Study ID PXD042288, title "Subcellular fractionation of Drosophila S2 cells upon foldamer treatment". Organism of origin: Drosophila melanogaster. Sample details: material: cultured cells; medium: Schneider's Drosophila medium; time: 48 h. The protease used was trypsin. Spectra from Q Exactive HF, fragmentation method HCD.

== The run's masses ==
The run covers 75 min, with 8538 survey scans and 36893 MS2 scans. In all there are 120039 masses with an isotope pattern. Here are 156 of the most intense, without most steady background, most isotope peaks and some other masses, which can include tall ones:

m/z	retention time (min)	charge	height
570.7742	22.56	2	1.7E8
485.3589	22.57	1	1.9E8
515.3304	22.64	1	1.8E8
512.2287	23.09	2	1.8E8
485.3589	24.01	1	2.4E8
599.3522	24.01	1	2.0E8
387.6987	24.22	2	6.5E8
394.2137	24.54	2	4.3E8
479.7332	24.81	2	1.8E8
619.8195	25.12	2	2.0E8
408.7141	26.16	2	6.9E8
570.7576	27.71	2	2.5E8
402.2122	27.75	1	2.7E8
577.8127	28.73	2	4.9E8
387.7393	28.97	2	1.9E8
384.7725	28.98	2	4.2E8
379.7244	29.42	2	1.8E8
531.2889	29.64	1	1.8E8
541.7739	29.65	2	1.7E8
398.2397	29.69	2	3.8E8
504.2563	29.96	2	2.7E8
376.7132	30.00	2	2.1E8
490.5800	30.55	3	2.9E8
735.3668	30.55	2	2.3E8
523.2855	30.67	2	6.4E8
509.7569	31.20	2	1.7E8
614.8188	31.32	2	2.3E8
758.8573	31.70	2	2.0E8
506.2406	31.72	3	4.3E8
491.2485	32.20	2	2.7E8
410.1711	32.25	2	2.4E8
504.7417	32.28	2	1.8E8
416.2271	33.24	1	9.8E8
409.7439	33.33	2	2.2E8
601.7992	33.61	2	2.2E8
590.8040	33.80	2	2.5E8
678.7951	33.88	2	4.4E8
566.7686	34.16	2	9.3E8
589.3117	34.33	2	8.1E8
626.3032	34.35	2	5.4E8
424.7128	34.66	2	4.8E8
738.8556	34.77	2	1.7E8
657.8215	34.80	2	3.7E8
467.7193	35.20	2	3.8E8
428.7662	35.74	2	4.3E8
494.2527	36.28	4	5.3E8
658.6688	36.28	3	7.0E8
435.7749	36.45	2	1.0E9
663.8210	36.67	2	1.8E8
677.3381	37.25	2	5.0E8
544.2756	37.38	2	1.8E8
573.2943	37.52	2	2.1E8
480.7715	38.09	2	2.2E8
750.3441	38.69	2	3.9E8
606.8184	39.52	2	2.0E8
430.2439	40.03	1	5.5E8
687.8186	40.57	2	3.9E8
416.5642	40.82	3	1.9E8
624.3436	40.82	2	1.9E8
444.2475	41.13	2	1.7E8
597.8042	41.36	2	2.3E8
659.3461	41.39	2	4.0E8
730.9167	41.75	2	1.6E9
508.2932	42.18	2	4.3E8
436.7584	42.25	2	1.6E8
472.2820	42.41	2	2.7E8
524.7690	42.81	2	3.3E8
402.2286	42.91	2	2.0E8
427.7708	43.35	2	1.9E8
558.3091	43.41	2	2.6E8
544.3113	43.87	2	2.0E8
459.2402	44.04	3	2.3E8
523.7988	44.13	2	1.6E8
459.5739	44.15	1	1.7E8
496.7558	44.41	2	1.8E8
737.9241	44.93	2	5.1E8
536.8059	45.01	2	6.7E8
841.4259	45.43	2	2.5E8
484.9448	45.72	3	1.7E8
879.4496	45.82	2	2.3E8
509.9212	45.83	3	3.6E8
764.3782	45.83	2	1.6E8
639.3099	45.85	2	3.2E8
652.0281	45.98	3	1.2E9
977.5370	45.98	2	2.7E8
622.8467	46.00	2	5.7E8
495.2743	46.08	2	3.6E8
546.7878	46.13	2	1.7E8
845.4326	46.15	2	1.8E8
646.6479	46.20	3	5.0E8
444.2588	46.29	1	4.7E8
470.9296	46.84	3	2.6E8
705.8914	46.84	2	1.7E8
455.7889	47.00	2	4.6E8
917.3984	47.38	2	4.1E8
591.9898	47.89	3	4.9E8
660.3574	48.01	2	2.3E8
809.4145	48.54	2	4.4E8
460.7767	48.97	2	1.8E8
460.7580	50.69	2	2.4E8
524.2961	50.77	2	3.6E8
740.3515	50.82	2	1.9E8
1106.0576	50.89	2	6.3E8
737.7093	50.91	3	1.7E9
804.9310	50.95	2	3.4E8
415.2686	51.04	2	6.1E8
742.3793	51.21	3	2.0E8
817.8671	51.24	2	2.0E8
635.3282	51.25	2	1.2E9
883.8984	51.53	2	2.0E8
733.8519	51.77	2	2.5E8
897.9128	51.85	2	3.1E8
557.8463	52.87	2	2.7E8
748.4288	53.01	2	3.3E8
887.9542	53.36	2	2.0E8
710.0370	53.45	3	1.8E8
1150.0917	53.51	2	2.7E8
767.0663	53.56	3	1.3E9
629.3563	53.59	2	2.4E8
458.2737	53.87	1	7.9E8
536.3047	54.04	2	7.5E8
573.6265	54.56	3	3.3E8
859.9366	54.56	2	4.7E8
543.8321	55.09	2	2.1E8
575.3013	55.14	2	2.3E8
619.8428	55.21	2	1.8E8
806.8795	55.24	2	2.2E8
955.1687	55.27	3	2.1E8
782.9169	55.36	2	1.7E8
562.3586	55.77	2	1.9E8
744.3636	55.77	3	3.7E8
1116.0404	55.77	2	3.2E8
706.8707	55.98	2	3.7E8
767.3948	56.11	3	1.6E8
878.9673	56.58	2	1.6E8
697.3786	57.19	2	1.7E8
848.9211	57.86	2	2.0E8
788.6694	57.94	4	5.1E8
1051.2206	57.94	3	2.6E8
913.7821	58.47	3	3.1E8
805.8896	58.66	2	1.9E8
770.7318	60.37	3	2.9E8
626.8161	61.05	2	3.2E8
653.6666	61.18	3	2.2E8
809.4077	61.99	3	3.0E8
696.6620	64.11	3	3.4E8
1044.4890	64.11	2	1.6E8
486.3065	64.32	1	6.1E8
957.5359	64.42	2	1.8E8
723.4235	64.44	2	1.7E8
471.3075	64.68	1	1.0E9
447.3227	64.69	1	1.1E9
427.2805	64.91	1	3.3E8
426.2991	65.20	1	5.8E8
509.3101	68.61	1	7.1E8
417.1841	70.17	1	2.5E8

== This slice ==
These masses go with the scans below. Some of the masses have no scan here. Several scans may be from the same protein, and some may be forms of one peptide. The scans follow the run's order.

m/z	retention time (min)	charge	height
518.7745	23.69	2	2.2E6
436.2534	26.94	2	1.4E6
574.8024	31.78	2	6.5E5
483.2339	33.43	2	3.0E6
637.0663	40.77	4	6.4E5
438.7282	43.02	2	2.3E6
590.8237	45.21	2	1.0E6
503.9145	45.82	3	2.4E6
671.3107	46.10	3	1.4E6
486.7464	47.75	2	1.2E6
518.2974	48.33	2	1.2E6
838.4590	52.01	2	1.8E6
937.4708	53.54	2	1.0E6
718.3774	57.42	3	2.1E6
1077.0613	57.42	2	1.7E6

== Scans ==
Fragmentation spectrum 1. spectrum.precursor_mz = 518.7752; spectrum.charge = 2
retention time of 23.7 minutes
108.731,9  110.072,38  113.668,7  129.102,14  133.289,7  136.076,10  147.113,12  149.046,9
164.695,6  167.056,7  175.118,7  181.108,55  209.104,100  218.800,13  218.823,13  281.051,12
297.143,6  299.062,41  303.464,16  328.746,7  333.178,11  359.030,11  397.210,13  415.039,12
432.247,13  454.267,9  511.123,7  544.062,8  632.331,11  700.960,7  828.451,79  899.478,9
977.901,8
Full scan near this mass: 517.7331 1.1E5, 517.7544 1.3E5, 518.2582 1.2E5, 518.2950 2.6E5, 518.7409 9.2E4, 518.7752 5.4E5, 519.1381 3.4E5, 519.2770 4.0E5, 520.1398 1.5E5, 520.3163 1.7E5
Putative IDs:
1. HAPVAEVGEK, confident
Matched peaks:
ion	m/z
y(1)	147.11
y(3)	333.18
y(4)	432.25
y(6)	632.33
y(8)	828.45
y(9)	899.48
b(2)	209.10
y(1)-H2O	129.10
a(2)	181.11
int(PVAE)	397.21
imm(H)	110.07

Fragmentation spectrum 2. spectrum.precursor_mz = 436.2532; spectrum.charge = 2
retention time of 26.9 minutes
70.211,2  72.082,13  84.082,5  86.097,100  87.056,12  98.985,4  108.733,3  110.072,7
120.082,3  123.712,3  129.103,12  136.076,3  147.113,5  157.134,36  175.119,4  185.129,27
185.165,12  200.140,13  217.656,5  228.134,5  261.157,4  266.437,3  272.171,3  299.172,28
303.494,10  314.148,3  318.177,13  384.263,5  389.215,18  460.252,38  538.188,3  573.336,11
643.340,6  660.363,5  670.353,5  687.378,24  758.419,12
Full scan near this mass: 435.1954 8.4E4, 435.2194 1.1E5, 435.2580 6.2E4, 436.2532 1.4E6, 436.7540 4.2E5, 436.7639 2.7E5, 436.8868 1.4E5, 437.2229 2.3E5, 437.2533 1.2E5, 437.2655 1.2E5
Putative IDs:
1. LANIAAGNK, confident
Matched peaks:
ion	m/z
y(1)	147.11
y(2)	261.16
y(3)	318.18
y(4)	389.22
y(5)	460.25
y(6)	573.34
y(7)	687.38
y(8)	758.42
b(2)	185.13
b(3)	299.17
y(1)-H2O	129.10
y(7)-NH3	670.35
a(2)	157.13
int(NI-CO)	200.14
int(NI)	228.13
int(AAGN)	314.15
imm(K-NH3)	84.08
imm(L/I)	86.10
imm(N)	87.06

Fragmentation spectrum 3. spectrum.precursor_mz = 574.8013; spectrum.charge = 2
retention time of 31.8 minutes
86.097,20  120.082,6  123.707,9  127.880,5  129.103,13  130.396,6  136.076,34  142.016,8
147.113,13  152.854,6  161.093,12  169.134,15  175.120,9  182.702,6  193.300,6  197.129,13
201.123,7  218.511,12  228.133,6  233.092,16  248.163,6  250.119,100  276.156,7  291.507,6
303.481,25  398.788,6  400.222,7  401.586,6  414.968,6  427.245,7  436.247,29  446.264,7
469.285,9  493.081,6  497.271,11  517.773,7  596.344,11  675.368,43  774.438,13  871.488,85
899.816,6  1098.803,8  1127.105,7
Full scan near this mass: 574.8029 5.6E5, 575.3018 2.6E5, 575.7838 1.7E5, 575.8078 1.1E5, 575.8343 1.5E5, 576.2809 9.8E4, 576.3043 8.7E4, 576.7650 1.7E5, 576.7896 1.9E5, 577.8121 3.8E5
Putative IDs:
1. NYPVTQAVEK, confident
Matched peaks:
ion	m/z
y(1)	147.11
y(2)	276.16
y(4)	446.26
y(6)	675.37
y(7)	774.44
y(8)	871.49
y(8)²⁺	436.25
y(9)²⁺	517.77
y(1)-H2O	129.10
y(8)-H2O²⁺	427.25
a(2)	250.12
int(PV-CO)	169.13
int(PV)	197.13
int(VT)	201.12
int(VTQA)	400.22
int(PVTQA)	497.27
int(PVTQAV)	596.34
imm(Y)	136.08

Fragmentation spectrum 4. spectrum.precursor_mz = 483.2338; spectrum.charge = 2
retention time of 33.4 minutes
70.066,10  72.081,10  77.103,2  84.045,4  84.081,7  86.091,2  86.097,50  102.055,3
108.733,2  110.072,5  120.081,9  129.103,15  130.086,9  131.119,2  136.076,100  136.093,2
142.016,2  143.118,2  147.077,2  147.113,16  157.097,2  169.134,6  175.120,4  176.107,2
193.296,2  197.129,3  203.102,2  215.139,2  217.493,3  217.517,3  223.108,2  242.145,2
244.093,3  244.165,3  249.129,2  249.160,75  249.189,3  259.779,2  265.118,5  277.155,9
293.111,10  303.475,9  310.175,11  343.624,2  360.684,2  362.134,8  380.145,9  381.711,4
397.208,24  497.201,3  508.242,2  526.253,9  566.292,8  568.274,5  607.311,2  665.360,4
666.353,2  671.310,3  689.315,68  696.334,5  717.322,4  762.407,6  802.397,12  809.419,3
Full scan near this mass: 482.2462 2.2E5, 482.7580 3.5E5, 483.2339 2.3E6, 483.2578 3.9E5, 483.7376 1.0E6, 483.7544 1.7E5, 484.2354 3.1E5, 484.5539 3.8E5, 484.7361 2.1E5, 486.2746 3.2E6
Putative IDs:
1. YIYESYK, confident
Matched peaks:
ion	m/z
y(1)	147.11
y(2)	310.18
y(3)	397.21
y(4)	526.25
y(5)	689.32
y(6)	802.40
b(2)	277.16
y(1)-H2O	129.10
y(1)-NH3	130.09
y(4)-H2O	508.24
y(5)-H2O	671.31
a(2)	249.16
int(YE-CO)	265.12
int(YE)	293.11
int(YES-H2O)	362.13
int(YES)	380.15
imm(E-H2O)	84.05
imm(K-NH3)	84.08
imm(L/I)	86.10
imm(E)	102.06
imm(Y)	136.08

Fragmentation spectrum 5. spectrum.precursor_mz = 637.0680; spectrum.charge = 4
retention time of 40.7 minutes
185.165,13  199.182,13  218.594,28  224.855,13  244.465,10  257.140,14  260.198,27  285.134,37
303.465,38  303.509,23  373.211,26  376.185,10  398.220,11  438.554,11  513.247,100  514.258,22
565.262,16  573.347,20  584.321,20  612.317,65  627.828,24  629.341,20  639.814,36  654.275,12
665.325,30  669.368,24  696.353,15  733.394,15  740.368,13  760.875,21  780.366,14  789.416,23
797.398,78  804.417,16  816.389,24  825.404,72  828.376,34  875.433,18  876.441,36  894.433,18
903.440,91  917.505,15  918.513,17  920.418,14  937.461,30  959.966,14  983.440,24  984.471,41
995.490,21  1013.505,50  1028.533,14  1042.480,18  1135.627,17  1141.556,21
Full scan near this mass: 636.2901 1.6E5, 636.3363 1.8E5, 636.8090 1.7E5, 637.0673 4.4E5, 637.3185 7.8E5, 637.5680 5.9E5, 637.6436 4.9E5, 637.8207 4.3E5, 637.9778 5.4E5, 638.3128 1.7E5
Putative IDs:
1. HFIDVQGVEELHQHSSEGQQLK, confident
Matched peaks:
ion	m/z
y(2)	260.20
y(7)	789.42
y(8)	876.44
y(9)	1013.51
y(10)	1141.56
y(11)²⁺	639.81
y(12)²⁺	696.35
y(13)²⁺	760.88
y(14)²⁺	825.40
y(16)²⁺	903.44
b(2)	285.13
b(3)	398.22
b(4)	513.25
b(5)	612.32
b(6)	740.37
b(7)	797.40
y(9)-H2O	995.49
y(14)-H2O²⁺	816.39
y(16)-H2O²⁺	894.43
b(7)-NH3	780.37
a(2)	257.14
a(5)	584.32
int(FID)	376.19

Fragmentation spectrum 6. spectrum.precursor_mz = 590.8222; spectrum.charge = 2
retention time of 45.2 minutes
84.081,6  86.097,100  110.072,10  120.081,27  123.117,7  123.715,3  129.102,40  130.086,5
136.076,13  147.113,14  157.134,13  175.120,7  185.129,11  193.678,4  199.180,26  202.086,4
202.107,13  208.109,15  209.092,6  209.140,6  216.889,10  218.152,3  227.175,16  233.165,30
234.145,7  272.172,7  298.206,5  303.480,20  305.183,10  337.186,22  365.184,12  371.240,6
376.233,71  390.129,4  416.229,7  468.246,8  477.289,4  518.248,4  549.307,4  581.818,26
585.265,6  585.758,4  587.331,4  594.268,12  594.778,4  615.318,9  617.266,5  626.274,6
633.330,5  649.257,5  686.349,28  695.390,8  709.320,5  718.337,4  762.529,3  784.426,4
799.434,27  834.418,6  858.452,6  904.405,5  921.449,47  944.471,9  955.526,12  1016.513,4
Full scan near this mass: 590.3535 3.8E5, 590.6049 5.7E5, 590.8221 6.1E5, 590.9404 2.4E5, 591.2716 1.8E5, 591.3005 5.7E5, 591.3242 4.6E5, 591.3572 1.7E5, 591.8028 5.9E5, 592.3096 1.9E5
Putative IDs:
1. QPGVIAFYSAK, confident
Matched peaks:
ion	m/z
y(1)	147.11
y(2)	218.15
y(3)	305.18
y(4)	468.25
y(5)	615.32
y(6)	686.35
y(7)	799.43
y(9)	955.53
y(1)-H2O	129.10
y(1)-NH3	130.09
b(2)-H2O	208.11
b(2)-NH3	209.09
b(4)-NH3	365.18
b(5)-H2O	477.29
b(6)-NH3	549.31
b(7)-H2O	695.39
b(8)-H2O	858.45
b(10)-H2O	1016.51
parent-H2O²⁺	581.82
int(IA-CO)	157.13
int(IA)	185.13
imm(K-NH3)	84.08
imm(L/I)	86.10
imm(F)	120.08
imm(Y)	136.08

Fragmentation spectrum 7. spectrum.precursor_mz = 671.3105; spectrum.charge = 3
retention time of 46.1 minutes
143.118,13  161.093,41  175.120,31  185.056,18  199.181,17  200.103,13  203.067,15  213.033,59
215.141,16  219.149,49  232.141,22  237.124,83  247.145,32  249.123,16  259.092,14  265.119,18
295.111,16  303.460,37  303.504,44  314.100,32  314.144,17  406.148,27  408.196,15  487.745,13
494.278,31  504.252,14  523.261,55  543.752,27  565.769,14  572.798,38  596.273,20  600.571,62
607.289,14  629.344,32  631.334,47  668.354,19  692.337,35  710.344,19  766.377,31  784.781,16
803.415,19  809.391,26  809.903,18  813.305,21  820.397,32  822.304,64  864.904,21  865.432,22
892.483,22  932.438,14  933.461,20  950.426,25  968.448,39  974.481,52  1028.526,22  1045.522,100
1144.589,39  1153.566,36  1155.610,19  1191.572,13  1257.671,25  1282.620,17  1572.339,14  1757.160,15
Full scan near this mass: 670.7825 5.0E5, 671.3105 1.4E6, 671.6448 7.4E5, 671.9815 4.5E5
Putative IDs:
1. DSEEFM[Oxidation]LVAGNTAHGVYR, confident
Matched peaks:
ion	m/z
y(1)	175.12
y(4)	494.28
y(5)	631.33
y(7)	803.42
y(9)	974.48
y(9)²⁺	487.75
y(10)	1045.52
y(10)²⁺	523.26
y(11)	1144.59
y(11)²⁺	572.80
y(12)	1257.67
y(12)²⁺	629.34
b(2)	203.07
b(2)-H2O	185.06
b(3)-H2O	314.10
int(FM[Oxidation]L)	408.20

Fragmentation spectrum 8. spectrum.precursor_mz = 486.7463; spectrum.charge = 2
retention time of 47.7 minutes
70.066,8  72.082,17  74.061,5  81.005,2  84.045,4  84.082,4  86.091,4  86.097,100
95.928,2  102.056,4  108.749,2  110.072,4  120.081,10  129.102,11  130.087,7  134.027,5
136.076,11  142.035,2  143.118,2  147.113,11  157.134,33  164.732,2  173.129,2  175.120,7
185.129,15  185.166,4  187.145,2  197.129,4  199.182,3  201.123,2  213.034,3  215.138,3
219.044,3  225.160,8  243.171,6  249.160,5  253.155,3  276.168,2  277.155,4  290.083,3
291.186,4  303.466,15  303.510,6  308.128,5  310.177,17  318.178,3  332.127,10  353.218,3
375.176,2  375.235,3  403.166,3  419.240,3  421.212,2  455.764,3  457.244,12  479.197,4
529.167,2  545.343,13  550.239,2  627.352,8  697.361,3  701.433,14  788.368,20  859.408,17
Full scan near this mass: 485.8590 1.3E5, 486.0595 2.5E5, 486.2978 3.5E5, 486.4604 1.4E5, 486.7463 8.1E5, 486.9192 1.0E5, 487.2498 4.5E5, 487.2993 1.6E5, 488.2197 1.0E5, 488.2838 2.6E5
Putative IDs:
1. LAC[+58.0055]GLFYK, probable
Matched peaks:
ion	m/z
y(1)	147.11
y(2)	310.18
y(3)	457.24
y(5)	627.35
y(6)	788.37
y(7)	859.41
b(2)	185.13
b(4)	403.17
y(1)-H2O	129.10
y(1)-NH3	130.09
y(4)-NH3²⁺	277.16
a(2)	157.13
int(C[+58.0055]G)	219.04
int(AC[+58.0055]G)	290.08
int(C[+58.0055]GL)	332.13
int(C[+58.0055]GLF)	479.20
imm(K-NH3)	84.08
imm(L/I)	86.10
imm(F)	120.08
imm(Y)	136.08

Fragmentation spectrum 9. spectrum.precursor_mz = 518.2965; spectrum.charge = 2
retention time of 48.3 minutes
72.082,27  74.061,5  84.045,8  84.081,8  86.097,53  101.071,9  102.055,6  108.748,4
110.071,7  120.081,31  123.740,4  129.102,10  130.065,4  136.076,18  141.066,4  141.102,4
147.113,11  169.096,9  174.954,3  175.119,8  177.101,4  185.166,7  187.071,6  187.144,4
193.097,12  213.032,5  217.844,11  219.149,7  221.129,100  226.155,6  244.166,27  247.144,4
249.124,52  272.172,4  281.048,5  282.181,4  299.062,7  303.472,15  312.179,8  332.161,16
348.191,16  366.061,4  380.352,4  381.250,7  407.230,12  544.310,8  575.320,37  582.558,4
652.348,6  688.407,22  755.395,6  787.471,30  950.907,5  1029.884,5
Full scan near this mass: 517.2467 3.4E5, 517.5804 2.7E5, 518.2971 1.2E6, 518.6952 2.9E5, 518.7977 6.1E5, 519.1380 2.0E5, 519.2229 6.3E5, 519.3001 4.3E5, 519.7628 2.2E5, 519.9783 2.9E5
Putative IDs:
1. TFVLPAYPK, confident
Matched peaks:
ion	m/z
y(1)	147.11
y(2)	244.17
y(3)	407.23
y(5)	575.32
y(6)	688.41
y(7)	787.47
b(2)	249.12
b(3)	348.19
y(1)-H2O	129.10
y(2)-H2O	226.16
a(1)	74.06
a(2)	221.13
int(PA-CO)	141.10
int(PA)	169.10
int(FV-CO)	219.15
int(FV)	247.14
int(LPA)	282.18
int(PAY)	332.16
int(VLPA)	381.25
imm(V)	72.08
imm(K-NH3)	84.08
imm(L/I)	86.10
imm(F)	120.08
imm(Y)	136.08

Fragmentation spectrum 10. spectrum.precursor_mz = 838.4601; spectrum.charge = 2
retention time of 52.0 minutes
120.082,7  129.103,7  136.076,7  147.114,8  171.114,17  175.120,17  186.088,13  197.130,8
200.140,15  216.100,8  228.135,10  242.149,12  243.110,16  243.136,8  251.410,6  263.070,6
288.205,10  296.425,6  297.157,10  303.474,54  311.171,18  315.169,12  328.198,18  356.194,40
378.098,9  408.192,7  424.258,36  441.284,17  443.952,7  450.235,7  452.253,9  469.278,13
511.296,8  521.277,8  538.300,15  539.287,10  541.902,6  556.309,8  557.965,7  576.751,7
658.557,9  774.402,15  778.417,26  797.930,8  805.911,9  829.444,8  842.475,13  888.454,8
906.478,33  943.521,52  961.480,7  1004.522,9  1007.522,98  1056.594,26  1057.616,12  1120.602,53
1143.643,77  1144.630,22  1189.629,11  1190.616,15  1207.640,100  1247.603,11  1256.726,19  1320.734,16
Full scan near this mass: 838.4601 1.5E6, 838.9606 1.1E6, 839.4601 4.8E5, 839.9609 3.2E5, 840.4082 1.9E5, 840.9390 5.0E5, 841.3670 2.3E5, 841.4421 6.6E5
Putative IDs:
1. LGANLSLTQTM[Oxidation]EIIR, confident
Matched peaks:
ion	m/z
y(1)	175.12
y(2)	288.21
y(6)	778.42
y(7)	906.48
y(8)	1007.52
y(9)	1120.60
y(10)	1207.64
y(11)	1320.73
b(2)	171.11
b(3)	242.15
b(4)	356.19
b(5)	469.28
b(6)	556.31
y(7)-CH4SO	842.48
y(7)-H2O	888.45
y(8)-CH4SO	943.52
y(10)-CH4SO	1143.64
y(10)-H2O	1189.63
y(10)-NH3	1190.62
y(11)-CH4SO	1256.73
b(5)-NH3	452.25
b(6)-H2O	538.30
b(6)-NH3	539.29
a(4)	328.20
a(5)	441.28
parent-H2O²⁺	829.44
int(AN)	186.09
int(NL-CO)	200.14
int(NL)	228.14
int(GAN)	243.11
int(EI)	243.14
int(NLS-H2O)	297.16
int(NLS)	315.17

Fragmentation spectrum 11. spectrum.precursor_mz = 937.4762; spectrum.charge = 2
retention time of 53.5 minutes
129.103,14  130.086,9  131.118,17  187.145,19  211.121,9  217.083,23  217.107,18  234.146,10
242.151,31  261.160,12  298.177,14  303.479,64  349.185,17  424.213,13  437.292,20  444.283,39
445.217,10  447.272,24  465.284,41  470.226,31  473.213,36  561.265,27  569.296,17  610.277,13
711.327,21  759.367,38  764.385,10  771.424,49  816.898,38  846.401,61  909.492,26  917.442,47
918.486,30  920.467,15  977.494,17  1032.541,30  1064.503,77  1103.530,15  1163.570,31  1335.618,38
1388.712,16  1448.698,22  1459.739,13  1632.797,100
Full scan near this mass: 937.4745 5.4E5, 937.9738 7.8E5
Putative IDs:
1. LQPSLGDVFASPTPDSSR, probable
Matched peaks:
ion	m/z
y(3)	349.19
y(5)	561.27
y(7)	759.37
y(8)	846.40
y(9)	917.44
y(10)	1064.50
y(11)	1163.57
y(13)	1335.62
y(14)	1448.70
y(16)	1632.80
y(16)²⁺	816.90
b(2)	242.15
int(PSL)	298.18
int(PSLGD)	470.23
int(PSLGDV)	569.30

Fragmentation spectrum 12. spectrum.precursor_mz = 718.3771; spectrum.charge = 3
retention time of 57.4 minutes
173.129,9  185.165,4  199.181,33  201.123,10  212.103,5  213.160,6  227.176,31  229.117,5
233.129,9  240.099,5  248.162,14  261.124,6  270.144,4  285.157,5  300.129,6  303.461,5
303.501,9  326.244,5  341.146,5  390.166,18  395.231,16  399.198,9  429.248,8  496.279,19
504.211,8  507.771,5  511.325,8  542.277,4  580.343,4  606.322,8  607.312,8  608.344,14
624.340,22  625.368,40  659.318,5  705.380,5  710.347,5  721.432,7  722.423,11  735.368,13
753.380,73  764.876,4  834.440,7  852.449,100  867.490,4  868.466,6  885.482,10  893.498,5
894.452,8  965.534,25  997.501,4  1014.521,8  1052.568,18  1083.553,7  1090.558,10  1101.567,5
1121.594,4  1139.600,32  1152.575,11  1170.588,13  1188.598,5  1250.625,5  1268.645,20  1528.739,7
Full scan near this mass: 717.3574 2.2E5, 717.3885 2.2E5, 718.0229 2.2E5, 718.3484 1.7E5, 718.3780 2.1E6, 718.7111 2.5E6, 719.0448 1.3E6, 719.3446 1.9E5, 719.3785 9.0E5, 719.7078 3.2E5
Putative IDs:
1. LLVGQNPYESSLVEQTFTK, confident
Matched peaks:
ion	m/z
y(2)	248.16
y(3)	395.23
y(4)	496.28
y(5)	624.34
y(6)	753.38
y(7)	852.45
y(8)	965.53
y(9)	1052.57
y(10)	1139.60
y(11)	1268.65
y(13)²⁺	764.88
b(2)	227.18
b(3)	326.24
b(5)	511.33
b(6)	625.37
b(7)	722.42
b(8)	885.48
b(9)	1014.52
b(10)	1101.57
b(11)	1188.60
y(5)-H2O	606.32
y(5)-NH3	607.31
y(6)-H2O	735.37
y(7)-H2O	834.44
y(10)-H2O	1121.59
y(11)-H2O	1250.63
b(6)-NH3	608.34
b(8)-NH3	868.47
b(9)-NH3	997.50
b(10)-H2O	1083.55
b(11)-H2O	1170.59
a(2)	199.18
int(SL-CO)	173.13
int(LV-CO)	185.17
int(SL)	201.12
int(NP)	212.10
int(LV)	213.16
int(PY-CO)	233.13
int(PY)	261.12
int(VGQ)	285.16
int(GQN)	300.13
int(PYE)	390.17
int(VGQN)	399.20
int(NPYE)	504.21

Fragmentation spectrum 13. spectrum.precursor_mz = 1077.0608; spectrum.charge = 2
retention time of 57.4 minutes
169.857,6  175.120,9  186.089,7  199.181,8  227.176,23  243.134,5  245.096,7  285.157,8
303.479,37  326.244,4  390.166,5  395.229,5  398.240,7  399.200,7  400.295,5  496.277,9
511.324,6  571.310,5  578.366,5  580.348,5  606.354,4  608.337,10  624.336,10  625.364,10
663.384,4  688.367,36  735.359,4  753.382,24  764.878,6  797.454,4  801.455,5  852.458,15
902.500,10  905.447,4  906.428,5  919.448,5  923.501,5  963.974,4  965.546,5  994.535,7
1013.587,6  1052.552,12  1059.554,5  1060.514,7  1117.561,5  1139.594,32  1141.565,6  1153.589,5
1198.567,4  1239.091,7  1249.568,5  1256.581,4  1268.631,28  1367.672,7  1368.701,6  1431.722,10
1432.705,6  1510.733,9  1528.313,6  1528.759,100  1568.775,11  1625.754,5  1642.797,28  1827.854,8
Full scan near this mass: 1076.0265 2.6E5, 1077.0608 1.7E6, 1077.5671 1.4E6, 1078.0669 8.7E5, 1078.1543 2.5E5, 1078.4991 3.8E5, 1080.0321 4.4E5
The same neutral mass as scan 12, in a different charge state and at about the same time. Shared peaks include that scan's y(5), y(6), y(7), y(8), y(9), y(10), y(11) and y(13)²⁺.
Putative IDs:
1. LLVGQNPYESSLVEQTFTK, confident
Matched peaks:
ion	m/z
y(3)	395.23
y(4)	496.28
y(5)	624.34
y(6)	753.38
y(7)	852.46
y(8)	965.55
y(9)	1052.55
y(10)	1139.59
y(11)	1268.63
y(12)	1431.72
y(13)	1528.76
y(13)²⁺	764.88
y(14)	1642.80
y(16)	1827.85
y(17)²⁺	963.97
b(2)	227.18
b(3)	326.24
b(5)	511.32
b(6)	625.36
y(6)-H2O	735.36
y(13)-H2O	1510.73
y(14)-NH3	1625.75
y(16)-H2O²⁺	905.45
b(6)-NH3	608.34
a(2)	199.18
int(GQ)	186.09
int(VGQ)	285.16
int(PYE)	390.17
int(LVGQ)	398.24
int(VGQN)	399.20

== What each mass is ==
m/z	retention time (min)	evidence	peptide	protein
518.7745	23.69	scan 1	HAPVAEVGEK	AOX3
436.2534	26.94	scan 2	LANIAAGNK	AOX3
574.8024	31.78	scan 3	NYPVTQAVEK	AOX3
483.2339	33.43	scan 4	YIYESYK	AOX3
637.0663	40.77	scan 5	HFIDVQGVEELHQHSSEGQQLK	AOX3
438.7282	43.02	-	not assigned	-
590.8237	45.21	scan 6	QPGVIAFYSAK	AOX3
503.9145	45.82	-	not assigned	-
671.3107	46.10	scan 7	DSEEFM[Oxidation]LVAGNTAHGVYR	AOX3
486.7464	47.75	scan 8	LAC[+58.0055]GLFYK	AOX3
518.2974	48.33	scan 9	TFVLPAYPK	AOX3
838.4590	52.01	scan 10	LGANLSLTQTM[Oxidation]EIIR	AOX3
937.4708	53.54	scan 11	LQPSLGDVFASPTPDSSR	AOX3
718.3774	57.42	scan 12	LLVGQNPYESSLVEQTFTK	AOX3
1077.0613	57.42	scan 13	LLVGQNPYESSLVEQTFTK	AOX3

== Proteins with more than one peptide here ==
- Scans 1, 2, 3, 4, 5, 6, 7, 8, 9, 10, 11, 12 and 13: 12 peptides of Aldehyde oxidase 3, isoform A (AOX3, Q9VF51). These scans cover residues 222-239, 246-282, 371-379, 382-388, 437-455, 477-484, 489-498, 523-532, 581-591, 655-672 and 906-914 of its 1254 residues.